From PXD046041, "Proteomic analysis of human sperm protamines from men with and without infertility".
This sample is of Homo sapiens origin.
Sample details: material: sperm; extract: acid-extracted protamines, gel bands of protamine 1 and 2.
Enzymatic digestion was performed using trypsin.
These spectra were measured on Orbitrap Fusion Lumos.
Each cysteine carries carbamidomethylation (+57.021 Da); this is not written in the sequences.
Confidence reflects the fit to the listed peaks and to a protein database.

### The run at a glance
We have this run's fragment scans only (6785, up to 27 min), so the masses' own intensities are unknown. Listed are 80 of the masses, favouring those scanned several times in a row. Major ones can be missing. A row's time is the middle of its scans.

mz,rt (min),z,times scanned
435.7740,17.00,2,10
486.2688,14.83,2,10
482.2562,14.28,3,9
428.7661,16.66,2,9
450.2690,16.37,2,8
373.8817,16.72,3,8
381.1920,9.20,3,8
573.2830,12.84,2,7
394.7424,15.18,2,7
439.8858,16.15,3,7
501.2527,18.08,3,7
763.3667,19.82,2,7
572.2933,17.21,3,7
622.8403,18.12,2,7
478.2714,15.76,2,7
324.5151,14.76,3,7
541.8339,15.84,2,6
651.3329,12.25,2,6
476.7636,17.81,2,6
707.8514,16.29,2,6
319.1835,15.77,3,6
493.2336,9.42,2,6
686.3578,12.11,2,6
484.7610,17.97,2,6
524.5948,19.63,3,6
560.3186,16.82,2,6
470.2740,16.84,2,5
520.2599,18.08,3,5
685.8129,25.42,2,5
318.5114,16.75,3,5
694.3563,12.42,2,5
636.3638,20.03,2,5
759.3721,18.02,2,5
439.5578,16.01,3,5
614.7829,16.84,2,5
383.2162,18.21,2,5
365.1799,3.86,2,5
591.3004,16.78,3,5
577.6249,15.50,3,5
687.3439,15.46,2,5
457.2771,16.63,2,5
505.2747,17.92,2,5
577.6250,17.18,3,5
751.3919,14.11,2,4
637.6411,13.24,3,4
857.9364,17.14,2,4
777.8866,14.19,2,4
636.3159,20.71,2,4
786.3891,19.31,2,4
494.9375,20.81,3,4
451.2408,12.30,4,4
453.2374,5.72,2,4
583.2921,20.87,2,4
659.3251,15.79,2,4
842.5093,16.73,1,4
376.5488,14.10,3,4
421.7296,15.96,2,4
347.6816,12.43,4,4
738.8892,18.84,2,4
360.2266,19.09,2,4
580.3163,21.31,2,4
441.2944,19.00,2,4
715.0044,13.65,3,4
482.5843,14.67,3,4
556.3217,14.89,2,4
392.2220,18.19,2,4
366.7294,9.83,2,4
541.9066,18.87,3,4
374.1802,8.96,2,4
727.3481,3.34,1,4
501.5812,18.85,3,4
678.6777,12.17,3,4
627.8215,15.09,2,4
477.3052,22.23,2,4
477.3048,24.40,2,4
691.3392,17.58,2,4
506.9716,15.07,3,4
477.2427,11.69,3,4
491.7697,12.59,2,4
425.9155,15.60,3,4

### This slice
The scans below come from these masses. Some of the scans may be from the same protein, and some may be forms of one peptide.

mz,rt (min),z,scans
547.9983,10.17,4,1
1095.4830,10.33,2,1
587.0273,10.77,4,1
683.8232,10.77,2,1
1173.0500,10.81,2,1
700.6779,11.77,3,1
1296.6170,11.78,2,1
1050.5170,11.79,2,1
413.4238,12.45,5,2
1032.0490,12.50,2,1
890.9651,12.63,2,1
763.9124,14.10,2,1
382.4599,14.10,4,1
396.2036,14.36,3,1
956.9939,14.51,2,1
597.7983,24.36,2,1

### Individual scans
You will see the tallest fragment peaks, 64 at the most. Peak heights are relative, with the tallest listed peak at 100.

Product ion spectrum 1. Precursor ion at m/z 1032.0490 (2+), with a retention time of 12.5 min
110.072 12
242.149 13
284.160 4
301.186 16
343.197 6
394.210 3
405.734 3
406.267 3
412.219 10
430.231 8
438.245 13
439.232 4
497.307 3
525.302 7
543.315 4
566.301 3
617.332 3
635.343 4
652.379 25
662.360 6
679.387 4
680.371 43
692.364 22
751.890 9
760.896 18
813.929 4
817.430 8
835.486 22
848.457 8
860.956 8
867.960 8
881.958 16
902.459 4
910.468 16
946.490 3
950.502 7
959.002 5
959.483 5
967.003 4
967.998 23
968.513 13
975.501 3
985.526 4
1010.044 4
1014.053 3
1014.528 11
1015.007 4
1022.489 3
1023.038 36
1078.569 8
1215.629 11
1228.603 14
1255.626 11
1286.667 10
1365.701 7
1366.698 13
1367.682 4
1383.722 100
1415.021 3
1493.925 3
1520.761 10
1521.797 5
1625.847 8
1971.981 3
Fragment matches: 301.186 [y3+] | 438.245 [y4+] | 566.301 [y5+] | 679.387 [y6+] | 835.486 [y7+] | 950.502 [y8+] | 1078.569 [y9+] | 1215.629 [y10+] | 1286.667 [y11+] | 1383.722 [y12+] | 692.364 [y12++] | 1520.761 [y13+] | 760.896 [y13++] | 817.430 [y14++] | 860.956 [y15++] | 975.501 [y17++] | 242.149 [b2+] | 343.197 [b3+] | 430.231 [b4+] | 543.315 [b5+] | 680.371 [b6+] | 848.457 [b8+] | 985.526 [b9+] | 1228.603 [b11+] | 1625.847 [b14+] | 881.958 [b15++] | 910.468 [b16++] | 959.002 [b17++] | 284.160 [y3-NH3+] | 1365.701 [y12-H2O+] | 751.890 [y13-H2O++] | 902.459 [y16-H2O++] | 967.003 [y17-NH3++] | 412.219 [b4-H2O+] | 525.302 [b5-H2O+] | 662.360 [b6-H2O+] | 1366.698 [b12-H2O+] | 1367.682 [b12-NH3+] | 652.379 [a6+] | 1023.038 [parent-H2O++] | 439.232 [internal TSLH] | 110.072 [imm H]
Rank 1: LQTSLHPAHQDRLQHGPK 99%

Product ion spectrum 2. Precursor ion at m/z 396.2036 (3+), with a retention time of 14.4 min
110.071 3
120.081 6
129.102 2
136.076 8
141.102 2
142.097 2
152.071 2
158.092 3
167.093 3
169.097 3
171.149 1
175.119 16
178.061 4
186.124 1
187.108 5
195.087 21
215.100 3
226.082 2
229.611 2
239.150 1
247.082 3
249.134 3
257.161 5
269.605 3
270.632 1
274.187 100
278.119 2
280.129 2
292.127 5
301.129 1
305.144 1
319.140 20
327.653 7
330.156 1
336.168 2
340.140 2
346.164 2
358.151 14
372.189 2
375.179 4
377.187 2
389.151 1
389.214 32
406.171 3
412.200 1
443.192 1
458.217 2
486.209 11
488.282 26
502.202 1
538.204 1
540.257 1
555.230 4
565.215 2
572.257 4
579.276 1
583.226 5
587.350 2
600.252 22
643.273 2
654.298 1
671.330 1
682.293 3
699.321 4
Fragment matches: 175.119 [y1+] | 274.187 [y2+] | 389.214 [y3+] | 488.282 [y4+] | 587.350 [y5+] | 195.087 [b2+] | 358.151 [b3+] | 486.209 [b4+] | 600.252 [b5+] | 699.321 [b6+] | 158.092 [y1-NH3+] | 257.161 [y2-NH3+] | 372.189 [y3-NH3+] | 340.140 [b3-H2O+] | 583.226 [b5-NH3+] | 682.293 [b6-NH3+] | 167.093 [a2+] | 330.156 [a3+] | 458.217 [a4+] | 572.257 [a5+] | 671.330 [a6+] | 187.108 [internal VD-CO] | 215.100 [internal VD] | 292.127 [internal YQ] | 301.129 [internal HY] | 406.171 [internal YQN] | 110.071 [imm H] | 136.076 [imm Y]
Rank 1: GHYQNVVDVR 99%

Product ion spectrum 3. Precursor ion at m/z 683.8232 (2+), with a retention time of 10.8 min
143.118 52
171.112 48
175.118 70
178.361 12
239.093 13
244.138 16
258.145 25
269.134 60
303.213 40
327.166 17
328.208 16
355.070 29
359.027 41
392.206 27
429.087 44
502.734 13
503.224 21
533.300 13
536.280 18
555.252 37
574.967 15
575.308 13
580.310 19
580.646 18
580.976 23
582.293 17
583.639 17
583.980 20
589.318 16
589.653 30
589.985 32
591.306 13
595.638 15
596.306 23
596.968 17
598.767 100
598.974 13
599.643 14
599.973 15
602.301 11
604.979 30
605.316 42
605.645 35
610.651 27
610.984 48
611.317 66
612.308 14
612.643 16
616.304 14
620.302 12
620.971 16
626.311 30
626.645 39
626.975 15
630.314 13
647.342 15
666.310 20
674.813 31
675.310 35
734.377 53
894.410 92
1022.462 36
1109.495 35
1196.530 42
Fragment matches: 175.118 [y1+] | 303.213 [y2+] | 533.300 [y4+] | 647.342 [y5+] | 734.377 [y6+] | 894.410 [y7+] | 1022.462 [y8+] | 1109.495 [y9+] | 555.252 [y9++] | 1196.530 [y10+] | 598.767 [y10++] | 171.112 [b2+] | 258.145 [b3+] | 630.314 [y5-NH3+] | 502.734 [y8-H2O++] | 503.224 [y8-NH3++] | 327.166 [b4-H2O+] | 143.118 [a2+] | 674.813 [parent-H2O++] | 675.310 [parent-NH3++]
Rank 1: GLSSQCSNTEKR 99%

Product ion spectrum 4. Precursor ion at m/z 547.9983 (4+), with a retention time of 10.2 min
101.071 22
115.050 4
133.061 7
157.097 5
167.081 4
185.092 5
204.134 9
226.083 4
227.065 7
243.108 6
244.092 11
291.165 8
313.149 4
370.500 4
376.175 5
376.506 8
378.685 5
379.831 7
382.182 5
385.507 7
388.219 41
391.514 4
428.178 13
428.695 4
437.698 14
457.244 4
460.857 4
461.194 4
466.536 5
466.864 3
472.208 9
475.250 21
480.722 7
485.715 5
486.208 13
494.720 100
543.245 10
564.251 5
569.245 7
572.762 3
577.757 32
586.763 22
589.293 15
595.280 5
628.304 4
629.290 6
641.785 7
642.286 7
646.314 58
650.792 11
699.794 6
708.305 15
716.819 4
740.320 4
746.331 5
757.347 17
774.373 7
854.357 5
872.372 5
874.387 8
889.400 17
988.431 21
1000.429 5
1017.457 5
Fragment matches: 204.134 [y2+] | 291.165 [y3+] | 388.219 [y4+] | 475.250 [y5+] | 589.293 [y6+] | 646.314 [y7+] | 774.373 [y8+] | 889.400 [y9+] | 1017.457 [y10+] | 115.050 [b2+] | 243.108 [b3+] | 746.331 [b8+] | 874.387 [b9+] | 437.698 [b9++] | 988.431 [b10+] | 494.720 [b10++] | 543.245 [b11++] | 586.763 [b12++] | 391.514 [b12+++] | 650.792 [b13++] | 708.305 [b14++] | 457.244 [y5-H2O+] | 628.304 [y7-H2O+] | 629.290 [y7-NH3+] | 757.347 [y8-NH3+] | 378.685 [y8-H2O++] | 872.372 [y9-NH3+] | 1000.429 [y10-NH3+] | 226.083 [b3-NH3+] | 428.695 [b9-H2O++] | 485.715 [b10-H2O++] | 486.208 [b10-NH3++] | 577.757 [b12-H2O++] | 641.785 [b13-H2O++] | 699.794 [b14-NH3++] | 157.097 [internal PS-CO] | 167.081 [internal PS-H2O] | 185.092 [internal PS] | 244.092 [internal QD] | 313.149 [internal PSQ] | 428.178 [internal PSQD] | 101.071 [imm Q] | 642.286 [b13-H2O++ isotope]
Rank 1: GGQAHHGTQNPSQDQGNSPSGK 99%

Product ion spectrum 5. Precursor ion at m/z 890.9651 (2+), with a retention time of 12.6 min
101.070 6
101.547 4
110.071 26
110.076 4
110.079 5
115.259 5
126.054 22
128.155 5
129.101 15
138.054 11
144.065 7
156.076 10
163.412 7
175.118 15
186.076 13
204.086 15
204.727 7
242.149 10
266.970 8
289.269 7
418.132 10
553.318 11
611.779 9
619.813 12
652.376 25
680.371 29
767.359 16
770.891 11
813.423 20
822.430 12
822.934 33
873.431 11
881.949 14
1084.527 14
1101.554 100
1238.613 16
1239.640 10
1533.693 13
Compared with scan 1, this peptide measures about 282.17 Da lighter. Shared peaks include scan 1's b2+ and b6+. Moved by the same mass, divided by the ion's charge: scan 1's y4+ to 156.076 (y1+ here), y7+ to 553.318 (y4+ here), y12+ to 1101.554 (y9+ here), y13+ to 1238.613 (y10+ here), y13++ to 619.813 (y10++ here).
Fragment matches: 156.076 [y1+] | 553.318 [y4+] | 1101.554 [y9+] | 1238.613 [y10+] | 619.813 [y10++] | 242.149 [b2+] | 680.371 [b6+] | 813.423 [b14++] | 1084.527 [y9-NH3+] | 652.376 [a6+] | 881.949 [parent-H2O++] | 101.070 [imm Q] | 110.071 [imm H]
Rank 1: LQTSLHPAHQDRLQH 85%

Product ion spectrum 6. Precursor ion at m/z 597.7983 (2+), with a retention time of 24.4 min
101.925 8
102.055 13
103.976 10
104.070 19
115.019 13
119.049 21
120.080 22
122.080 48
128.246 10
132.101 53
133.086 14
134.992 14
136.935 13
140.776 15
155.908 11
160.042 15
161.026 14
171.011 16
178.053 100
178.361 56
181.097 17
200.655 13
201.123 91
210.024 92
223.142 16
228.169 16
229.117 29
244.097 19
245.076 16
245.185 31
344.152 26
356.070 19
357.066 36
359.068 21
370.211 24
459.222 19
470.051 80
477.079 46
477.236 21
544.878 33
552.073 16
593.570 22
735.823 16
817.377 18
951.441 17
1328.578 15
Fragment matches: 132.101 [y1+] | 245.185 [y2+] | 229.117 [b2+] | 477.236 [b4+] | 459.222 [b4-H2O+] | 201.123 [a2+] | 102.055 [imm E] | 120.080 [imm F]
Rank 1: DIFTTQDELL 70%

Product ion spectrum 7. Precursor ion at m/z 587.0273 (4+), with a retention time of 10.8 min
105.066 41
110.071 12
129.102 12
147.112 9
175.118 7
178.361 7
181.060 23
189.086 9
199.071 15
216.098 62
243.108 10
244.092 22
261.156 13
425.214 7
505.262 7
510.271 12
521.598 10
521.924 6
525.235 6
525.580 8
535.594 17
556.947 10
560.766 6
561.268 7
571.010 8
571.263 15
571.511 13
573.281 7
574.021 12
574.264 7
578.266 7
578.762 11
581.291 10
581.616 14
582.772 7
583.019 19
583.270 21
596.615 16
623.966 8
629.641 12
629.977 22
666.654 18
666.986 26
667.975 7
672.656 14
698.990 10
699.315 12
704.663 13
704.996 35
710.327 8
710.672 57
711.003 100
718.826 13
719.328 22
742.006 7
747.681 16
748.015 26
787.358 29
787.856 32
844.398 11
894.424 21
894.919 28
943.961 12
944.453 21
Fragment matches: 147.112 [y1+] | 261.156 [y2+] | 425.214 [y7++] | 718.826 [y12++] | 787.358 [y13++] | 525.235 [y13+++] | 894.424 [y15++] | 596.615 [y15+++] | 943.961 [y16++] | 629.641 [y16+++] | 710.672 [y18+++] | 216.098 [b2+] | 129.102 [y1-H2O+] | 710.327 [y12-NH3++] | 199.071 [b2-NH3+] | 582.772 [parent-NH3++++] | 110.071 [imm H] | 629.977 [y16+++ isotope] | 711.003 [y18+++ isotope] | 719.328 [y12++ isotope] | 787.856 [y13++ isotope] | 894.919 [y15++ isotope]
Rank 1: SQN(+0.98)QVTIHSQDQEHGHKENK 40%; else SQNQ(+0.98)VTIHSQDQEHGHKENK 20%; else SQNQVTIHSQDQ(+0.98)EHGHKENK 10%; else SQNQVTIHSQ(+0.98)DQEHGHKENK 5%
These differ only in where the modification sits.

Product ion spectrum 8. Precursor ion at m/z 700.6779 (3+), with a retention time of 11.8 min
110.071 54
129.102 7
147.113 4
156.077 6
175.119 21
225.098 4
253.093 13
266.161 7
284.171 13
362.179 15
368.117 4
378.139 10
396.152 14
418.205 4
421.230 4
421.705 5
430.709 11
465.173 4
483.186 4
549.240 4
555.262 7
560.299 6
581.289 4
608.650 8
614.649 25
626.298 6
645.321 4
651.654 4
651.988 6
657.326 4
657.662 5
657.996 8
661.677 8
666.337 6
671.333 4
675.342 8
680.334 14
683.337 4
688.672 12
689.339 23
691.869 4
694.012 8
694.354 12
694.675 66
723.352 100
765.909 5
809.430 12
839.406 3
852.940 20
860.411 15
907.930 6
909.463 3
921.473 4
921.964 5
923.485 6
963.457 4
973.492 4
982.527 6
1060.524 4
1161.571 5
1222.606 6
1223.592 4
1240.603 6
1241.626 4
Fragment matches: 175.119 [y1+] | 418.205 [y3+] | 555.262 [y4+] | 626.298 [y5+] | 723.352 [y6+] | 362.179 [y6++] | 860.411 [y7+] | 430.709 [y7++] | 973.492 [y8+] | 1060.524 [y9+] | 1161.571 [y10+] | 581.289 [y10++] | 645.321 [y11++] | 765.909 [y13++] | 809.430 [y14++] | 852.940 [y15++] | 921.473 [y16++] | 614.649 [y16+++] | 657.662 [y17+++] | 396.152 [b3+] | 483.186 [b4+] | 1240.603 [b11+] | 689.339 [b12++] | 963.457 [b17++] | 421.705 [y7-H2O++] | 378.139 [b3-H2O+] | 465.173 [b4-H2O+] | 1222.606 [b11-H2O+] | 1223.592 [b11-NH3+] | 680.334 [b12-H2O++] | 694.675 [parent-H2O+++] | 225.098 [internal HS] | 549.240 [internal PAHQD] | 110.071 [imm H] | 657.996 [y17+++ isotope]
Rank 1: EEHSSKLQTSLHPAHQDR 99%

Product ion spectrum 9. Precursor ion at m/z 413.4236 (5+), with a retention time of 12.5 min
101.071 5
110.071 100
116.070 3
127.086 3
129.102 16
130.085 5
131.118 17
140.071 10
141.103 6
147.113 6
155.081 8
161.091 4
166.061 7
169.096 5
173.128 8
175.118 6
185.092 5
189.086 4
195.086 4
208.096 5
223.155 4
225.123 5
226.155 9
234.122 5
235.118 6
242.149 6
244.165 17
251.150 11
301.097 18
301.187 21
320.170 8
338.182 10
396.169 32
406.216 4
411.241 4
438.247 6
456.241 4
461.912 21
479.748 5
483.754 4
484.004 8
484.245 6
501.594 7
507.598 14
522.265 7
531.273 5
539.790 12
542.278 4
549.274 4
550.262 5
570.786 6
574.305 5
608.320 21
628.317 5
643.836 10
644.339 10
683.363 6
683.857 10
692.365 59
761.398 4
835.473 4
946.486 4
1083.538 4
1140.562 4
The same neutral mass as scan 1, at another charge and at about the same time. The peaks in common include scan 1's b2+, y3+, y4+ and y12++.
Fragment matches: 147.113 [y1+] | 244.165 [y2+] | 301.187 [y3+] | 438.247 [y4+] | 539.790 [y9++] | 608.320 [y10++] | 643.836 [y11++] | 692.365 [y12++] | 461.912 [y12+++] | 507.598 [y13+++] | 574.305 [y15+++] | 242.149 [b2+] | 129.102 [y1-H2O+] | 130.085 [y1-NH3+] | 226.155 [y2-H2O+] | 549.274 [y5-NH3+] | 531.273 [y9-NH3++] | 683.363 [y12-H2O++] | 225.123 [b2-NH3+] | 683.857 [b12-H2O++] | 127.086 [internal GP-CO] | 141.103 [internal PA-CO] | 155.081 [internal GP] | 161.091 [internal TS-CO] | 169.096 [internal PA] | 189.086 [internal TS] | 195.086 [internal HG] | 223.155 [internal LH-CO] | 235.118 [internal HP] | 251.150 [internal LH] | 320.170 [internal SLH-H2O] | 338.182 [internal SLH] | 101.071 [imm Q] | 110.071 [imm H] | 644.339 [y11++ isotope]
Rank 1: LQTSLHPAHQDRLQHGPK 99%

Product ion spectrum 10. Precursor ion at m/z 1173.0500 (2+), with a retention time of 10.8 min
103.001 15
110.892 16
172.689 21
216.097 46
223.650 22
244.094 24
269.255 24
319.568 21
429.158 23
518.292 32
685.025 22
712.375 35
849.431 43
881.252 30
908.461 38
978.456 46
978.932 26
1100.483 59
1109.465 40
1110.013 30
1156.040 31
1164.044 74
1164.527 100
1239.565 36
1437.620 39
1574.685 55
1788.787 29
Fragment matches: 518.292 [y4+] | 712.375 [y6+] | 849.431 [y7+] | 978.456 [y8+] | 1437.620 [y12+] | 1574.685 [y13+] | 216.097 [b2+] | 908.461 [b8+] | 1239.565 [b11+] | 1164.044 [parent-H2O++] | 1164.527 [parent-NH3++] | 244.094 [internal DQ]
Rank 1: SQNQVTIHSQ(+0.98)DQEHGHKENK 75%; else SQNQVTIHSQDQ(+0.98)EHGHKENK 10%
These differ only in where the modification sits.

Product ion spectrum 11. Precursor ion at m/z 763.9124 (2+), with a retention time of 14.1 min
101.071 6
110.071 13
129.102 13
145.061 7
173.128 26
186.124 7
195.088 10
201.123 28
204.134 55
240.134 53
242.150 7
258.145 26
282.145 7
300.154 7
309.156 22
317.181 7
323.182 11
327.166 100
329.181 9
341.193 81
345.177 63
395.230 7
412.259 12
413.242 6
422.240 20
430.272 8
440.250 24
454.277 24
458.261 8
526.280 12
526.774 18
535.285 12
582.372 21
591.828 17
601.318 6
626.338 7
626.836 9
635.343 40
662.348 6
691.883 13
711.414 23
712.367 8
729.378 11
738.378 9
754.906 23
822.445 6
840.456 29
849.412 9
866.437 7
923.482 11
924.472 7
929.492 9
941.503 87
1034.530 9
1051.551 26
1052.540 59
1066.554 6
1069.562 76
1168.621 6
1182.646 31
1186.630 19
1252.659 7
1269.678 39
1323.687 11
Fragment matches: 204.134 [y2+] | 341.193 [y3+] | 454.277 [y4+] | 582.372 [y5+] | 711.414 [y6+] | 840.456 [y7+] | 941.503 [y8+] | 1069.562 [y9+] | 535.285 [y9++] | 1182.646 [y10+] | 591.828 [y10++] | 1269.678 [y11+] | 635.343 [y11++] | 691.883 [y12++] | 145.061 [b2+] | 258.145 [b3+] | 345.177 [b4+] | 458.261 [b5+] | 1186.630 [b11+] | 1323.687 [b12+] | 662.348 [b12++] | 129.102 [y1-H2O+] | 186.124 [y2-H2O+] | 323.182 [y3-H2O+] | 822.445 [y7-H2O+] | 924.472 [y8-NH3+] | 1051.551 [y9-H2O+] | 1052.540 [y9-NH3+] | 526.280 [y9-H2O++] | 526.774 [y9-NH3++] | 1252.659 [y11-NH3+] | 626.338 [y11-H2O++] | 626.836 [y11-NH3++] | 240.134 [b3-H2O+] | 327.166 [b4-H2O+] | 440.250 [b5-H2O+] | 1168.621 [b11-H2O+] | 317.181 [a4+] | 754.906 [parent-H2O++] | 173.128 [internal SI-CO] | 195.088 [internal HG] | 201.123 [internal SI] | 242.150 [internal IQ] | 329.181 [internal SIQ] | 101.071 [imm Q] | 110.071 [imm H]
Rank 1: GSISIQTEEKIHGK 99%

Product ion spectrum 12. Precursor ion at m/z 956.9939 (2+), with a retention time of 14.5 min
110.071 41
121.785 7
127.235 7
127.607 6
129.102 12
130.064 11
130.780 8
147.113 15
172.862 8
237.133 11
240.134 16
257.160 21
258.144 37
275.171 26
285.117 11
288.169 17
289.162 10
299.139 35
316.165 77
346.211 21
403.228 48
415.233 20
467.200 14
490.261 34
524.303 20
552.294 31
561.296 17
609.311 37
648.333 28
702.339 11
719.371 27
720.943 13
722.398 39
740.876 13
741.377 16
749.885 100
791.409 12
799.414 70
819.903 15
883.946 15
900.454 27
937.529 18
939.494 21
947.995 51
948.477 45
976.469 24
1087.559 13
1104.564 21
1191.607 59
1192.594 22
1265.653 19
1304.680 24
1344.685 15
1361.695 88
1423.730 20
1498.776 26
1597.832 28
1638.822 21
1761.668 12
Fragment matches: 147.113 [y1+] | 275.171 [y2+] | 346.211 [y3+] | 403.228 [y4+] | 490.261 [y5+] | 561.296 [y6+] | 648.333 [y7+] | 719.371 [y8+] | 976.469 [y10+] | 1104.564 [y11+] | 1191.607 [y12+] | 1304.680 [y13+] | 1361.695 [y14+] | 1498.776 [y15+] | 749.885 [y15++] | 1597.832 [y16+] | 799.414 [y16++] | 900.454 [y17++] | 316.165 [b2+] | 415.233 [b3+] | 552.294 [b4+] | 609.311 [b5+] | 722.398 [b6+] | 937.529 [b8+] | 1265.653 [b11+] | 1423.730 [b13+] | 1638.822 [b16+] | 819.903 [b16++] | 883.946 [b17++] | 129.102 [y1-H2O+] | 257.160 [y2-H2O+] | 258.144 [y2-NH3+] | 702.339 [y8-NH3+] | 1344.685 [y14-NH3+] | 740.876 [y15-H2O++] | 741.377 [y15-NH3++] | 791.409 [b7-H2O+] | 288.169 [a2+] | 947.995 [parent-H2O++] | 948.477 [parent-NH3++] | 237.133 [internal VH] | 110.071 [imm H]
Rank 1: LW(+15.99)VHGLSKEQASASGAQK 90%

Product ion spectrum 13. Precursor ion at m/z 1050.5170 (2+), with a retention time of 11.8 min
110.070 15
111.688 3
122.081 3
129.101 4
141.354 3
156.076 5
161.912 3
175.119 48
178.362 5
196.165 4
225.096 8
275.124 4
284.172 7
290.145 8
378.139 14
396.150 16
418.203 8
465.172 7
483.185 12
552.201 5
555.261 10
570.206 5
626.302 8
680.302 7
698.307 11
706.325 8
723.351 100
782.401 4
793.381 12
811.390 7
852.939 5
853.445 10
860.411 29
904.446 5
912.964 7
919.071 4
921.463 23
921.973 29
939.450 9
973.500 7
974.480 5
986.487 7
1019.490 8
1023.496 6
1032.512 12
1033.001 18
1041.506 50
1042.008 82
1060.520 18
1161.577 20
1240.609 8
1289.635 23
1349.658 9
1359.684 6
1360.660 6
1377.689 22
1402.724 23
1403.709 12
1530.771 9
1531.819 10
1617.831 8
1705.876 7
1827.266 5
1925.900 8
The same neutral mass as scan 8, in a different charge state and at about the same time. The peaks in common include that scan's y5+, y6+, y7+, y8+, y9+, y10+, y15++ and y16++.
Fragment matches: 175.119 [y1+] | 290.145 [y2+] | 418.203 [y3+] | 555.261 [y4+] | 626.302 [y5+] | 723.351 [y6+] | 860.411 [y7+] | 973.500 [y8+] | 1060.520 [y9+] | 1161.577 [y10+] | 1289.635 [y11+] | 1402.724 [y12+] | 1617.831 [y14+] | 852.939 [y15++] | 921.463 [y16++] | 396.150 [b3+] | 483.185 [b4+] | 570.206 [b5+] | 698.307 [b6+] | 811.390 [b7+] | 939.450 [b8+] | 1240.609 [b11+] | 1377.689 [b12+] | 1925.900 [b17+] | 706.325 [y6-NH3+] | 912.964 [y16-NH3++] | 378.139 [b3-H2O+] | 465.172 [b4-H2O+] | 552.201 [b5-H2O+] | 680.302 [b6-H2O+] | 793.381 [b7-H2O+] | 1359.684 [b12-H2O+] | 1360.660 [b12-NH3+] | 1041.506 [parent-H2O++] | 1042.008 [parent-NH3++] | 225.096 [internal HS] | 110.070 [imm H] | 921.973 [y16++ isotope]
Rank 1: EEHSSKLQTSLHPAHQDR 99%

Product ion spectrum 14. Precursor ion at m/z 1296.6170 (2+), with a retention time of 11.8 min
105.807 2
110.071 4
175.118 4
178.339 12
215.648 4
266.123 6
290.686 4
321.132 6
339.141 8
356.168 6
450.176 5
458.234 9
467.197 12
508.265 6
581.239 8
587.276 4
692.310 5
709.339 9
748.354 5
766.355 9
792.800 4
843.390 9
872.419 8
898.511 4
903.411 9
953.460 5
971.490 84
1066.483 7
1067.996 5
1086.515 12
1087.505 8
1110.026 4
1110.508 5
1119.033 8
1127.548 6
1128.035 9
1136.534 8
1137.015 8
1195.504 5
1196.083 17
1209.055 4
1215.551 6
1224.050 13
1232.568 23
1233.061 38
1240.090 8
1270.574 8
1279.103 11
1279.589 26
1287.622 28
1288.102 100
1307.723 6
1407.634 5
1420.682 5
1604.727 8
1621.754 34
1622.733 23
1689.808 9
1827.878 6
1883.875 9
Fragment matches: 458.234 [y4+] | 587.276 [y5+] | 872.419 [y7+] | 971.490 [y8+] | 1086.515 [y9+] | 1689.808 [y14+] | 1883.875 [y16+] | 1127.548 [y19++] | 1196.083 [y20++] | 339.141 [b3+] | 467.197 [b4+] | 581.239 [b5+] | 709.339 [b6+] | 766.355 [b7+] | 903.411 [b8+] | 1066.483 [b9+] | 1407.634 [b12+] | 1621.754 [b14+] | 1067.996 [b18++] | 1136.534 [b19++] | 1119.033 [y19-NH3++] | 321.132 [b3-H2O+] | 450.176 [b4-NH3+] | 692.310 [b6-NH3+] | 748.354 [b7-H2O+] | 1604.727 [b14-NH3+] | 1128.035 [b19-NH3++] | 1287.622 [parent-H2O++] | 1288.102 [parent-NH3++] | 266.123 [internal HQ] | 508.265 [internal HQNK] | 110.071 [imm H]
Rank 1: NSHQNKGHYQNVVDVREEHSSK 99%

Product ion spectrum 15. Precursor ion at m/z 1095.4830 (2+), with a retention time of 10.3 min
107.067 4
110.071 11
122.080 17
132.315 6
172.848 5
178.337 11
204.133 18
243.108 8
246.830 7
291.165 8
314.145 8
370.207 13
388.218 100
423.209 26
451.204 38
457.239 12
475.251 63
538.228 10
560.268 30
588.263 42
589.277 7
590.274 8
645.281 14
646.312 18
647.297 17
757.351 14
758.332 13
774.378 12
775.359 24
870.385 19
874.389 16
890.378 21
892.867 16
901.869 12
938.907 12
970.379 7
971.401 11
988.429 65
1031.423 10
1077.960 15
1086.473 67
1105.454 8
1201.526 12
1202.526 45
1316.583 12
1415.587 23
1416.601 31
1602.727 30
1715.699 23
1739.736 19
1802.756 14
Relative to scan 4, the neutral mass is about 0.99 Da heavier. Recurring here: scan 4's b3+, b9+, b10+, y2+, y3+, y4+ and y5+. Shifted by that mass: scan 4's y6+ to 590.274, y7+ to 647.297, y8+ to 775.359, y9+ to 890.378.
Fragment matches: 204.133 [y2+] | 291.165 [y3+] | 388.218 [y4+] | 475.251 [y5+] | 590.274 [y6+] | 647.297 [y7+] | 775.359 [y8+] | 890.378 [y9+] | 1105.454 [y11+] | 1202.526 [y12+] | 1316.583 [y13+] | 1739.736 [y17+] | 870.385 [y17++] | 938.907 [y18++] | 243.108 [b3+] | 314.145 [b4+] | 451.204 [b5+] | 588.263 [b6+] | 645.281 [b7+] | 874.389 [b9+] | 988.429 [b10+] | 1415.587 [b14+] | 1715.699 [b17+] | 1802.756 [b18+] | 901.869 [b18++] | 370.207 [y4-H2O+] | 457.239 [y5-H2O+] | 757.351 [y8-H2O+] | 758.332 [y8-NH3+] | 971.401 [b10-NH3+] | 892.867 [b18-H2O++] | 423.209 [a5+] | 560.268 [a6+] | 1086.473 [parent-H2O++] | 110.071 [imm H] | 1416.601 [b14+ isotope]
Rank 1: GGQAHHGTQNPSQDQGN(+0.98)SPSGK 99%

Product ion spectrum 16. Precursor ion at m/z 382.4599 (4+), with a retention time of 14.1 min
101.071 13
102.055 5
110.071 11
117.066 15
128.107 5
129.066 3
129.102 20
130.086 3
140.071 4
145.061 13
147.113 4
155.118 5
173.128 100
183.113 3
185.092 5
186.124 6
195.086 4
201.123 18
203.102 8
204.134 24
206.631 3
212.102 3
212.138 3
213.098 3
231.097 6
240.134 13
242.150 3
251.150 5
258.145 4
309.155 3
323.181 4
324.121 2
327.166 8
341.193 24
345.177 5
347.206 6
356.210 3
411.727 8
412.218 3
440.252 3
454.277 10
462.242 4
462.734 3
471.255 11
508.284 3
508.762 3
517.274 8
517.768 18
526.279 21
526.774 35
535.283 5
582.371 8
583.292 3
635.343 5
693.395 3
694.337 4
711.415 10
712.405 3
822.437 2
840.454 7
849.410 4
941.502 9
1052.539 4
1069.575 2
The same neutral mass as scan 11, in a different charge state and at about the same time. The peaks in common include scan 11's y3+, y4+, y5+, y6+, y7+, y8+, y9++ and y11++.
Fragment matches: 147.113 [y1+] | 204.134 [y2+] | 341.193 [y3+] | 454.277 [y4+] | 582.371 [y5+] | 711.415 [y6+] | 356.210 [y6++] | 840.454 [y7+] | 941.502 [y8+] | 471.255 [y8++] | 535.283 [y9++] | 635.343 [y11++] | 145.061 [b2+] | 258.145 [b3+] | 345.177 [b4+] | 129.102 [y1-H2O+] | 130.086 [y1-NH3+] | 186.124 [y2-H2O+] | 323.181 [y3-H2O+] | 347.206 [y6-H2O++] | 411.727 [y7-H2O++] | 412.218 [y7-NH3++] | 1052.539 [y9-NH3+] | 526.279 [y9-H2O++] | 526.774 [y9-NH3++] | 240.134 [b3-H2O+] | 327.166 [b4-H2O+] | 440.252 [b5-H2O+] | 117.066 [a2+] | 173.128 [internal SI-CO] | 183.113 [internal SI-H2O] | 195.086 [internal HG] | 201.123 [internal SI] | 203.102 [internal TE-CO] | 231.097 [internal TE] | 242.150 [internal IQ] | 251.150 [internal IH] | 508.284 [internal EKIH] | 101.071 [imm Q] | 102.055 [imm E] | 110.071 [imm H]
Rank 1: GSISIQTEEKIHGK 99%

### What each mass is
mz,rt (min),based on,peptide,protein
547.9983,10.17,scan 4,GGQAHHGTQNPSQDQGNSPSGK,SEMG2
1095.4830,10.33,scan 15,GGQAHHGTQNPSQDQGN(+0.98)SPSGK,SEMG2
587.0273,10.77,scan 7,SQN(+0.98)QVTIHSQDQEHGHKENK (only a guess),"SEMG2, if the peptide is right"
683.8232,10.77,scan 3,GLSSQCSNTEKR,SEMG2
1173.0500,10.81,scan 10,SQNQVTIHSQ(+0.98)DQEHGHKENK (site uncertain),SEMG2
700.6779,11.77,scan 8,EEHSSKLQTSLHPAHQDR,SEMG2
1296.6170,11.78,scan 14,NSHQNKGHYQNVVDVREEHSSK,SEMG2
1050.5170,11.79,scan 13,EEHSSKLQTSLHPAHQDR,SEMG2
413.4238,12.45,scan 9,LQTSLHPAHQDRLQHGPK,SEMG2
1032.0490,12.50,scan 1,LQTSLHPAHQDRLQHGPK,SEMG2
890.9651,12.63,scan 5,LQTSLHPAHQDRLQH,SEMG2
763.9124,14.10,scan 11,GSISIQTEEKIHGK,SEMG2
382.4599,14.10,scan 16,GSISIQTEEKIHGK,SEMG2
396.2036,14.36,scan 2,GHYQNVVDVR,SEMG2
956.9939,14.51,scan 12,LW(+15.99)VHGLSKEQASASGAQK,SEMG2
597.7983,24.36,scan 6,DIFTTQDELL (uncertain),"SEMG2, if the peptide is right"

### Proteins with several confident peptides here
- Scans 1, 2, 3, 4, 5, 8, 9, 10, 11, 12, 13, 14, 15 and 16: 10 peptides of Semenogelin-2 (SEMG2, Q02383). These scans cover residues 132-183, 212-251 and 312-345 of its 582 residues. Scans 6 and 7 may belong here too.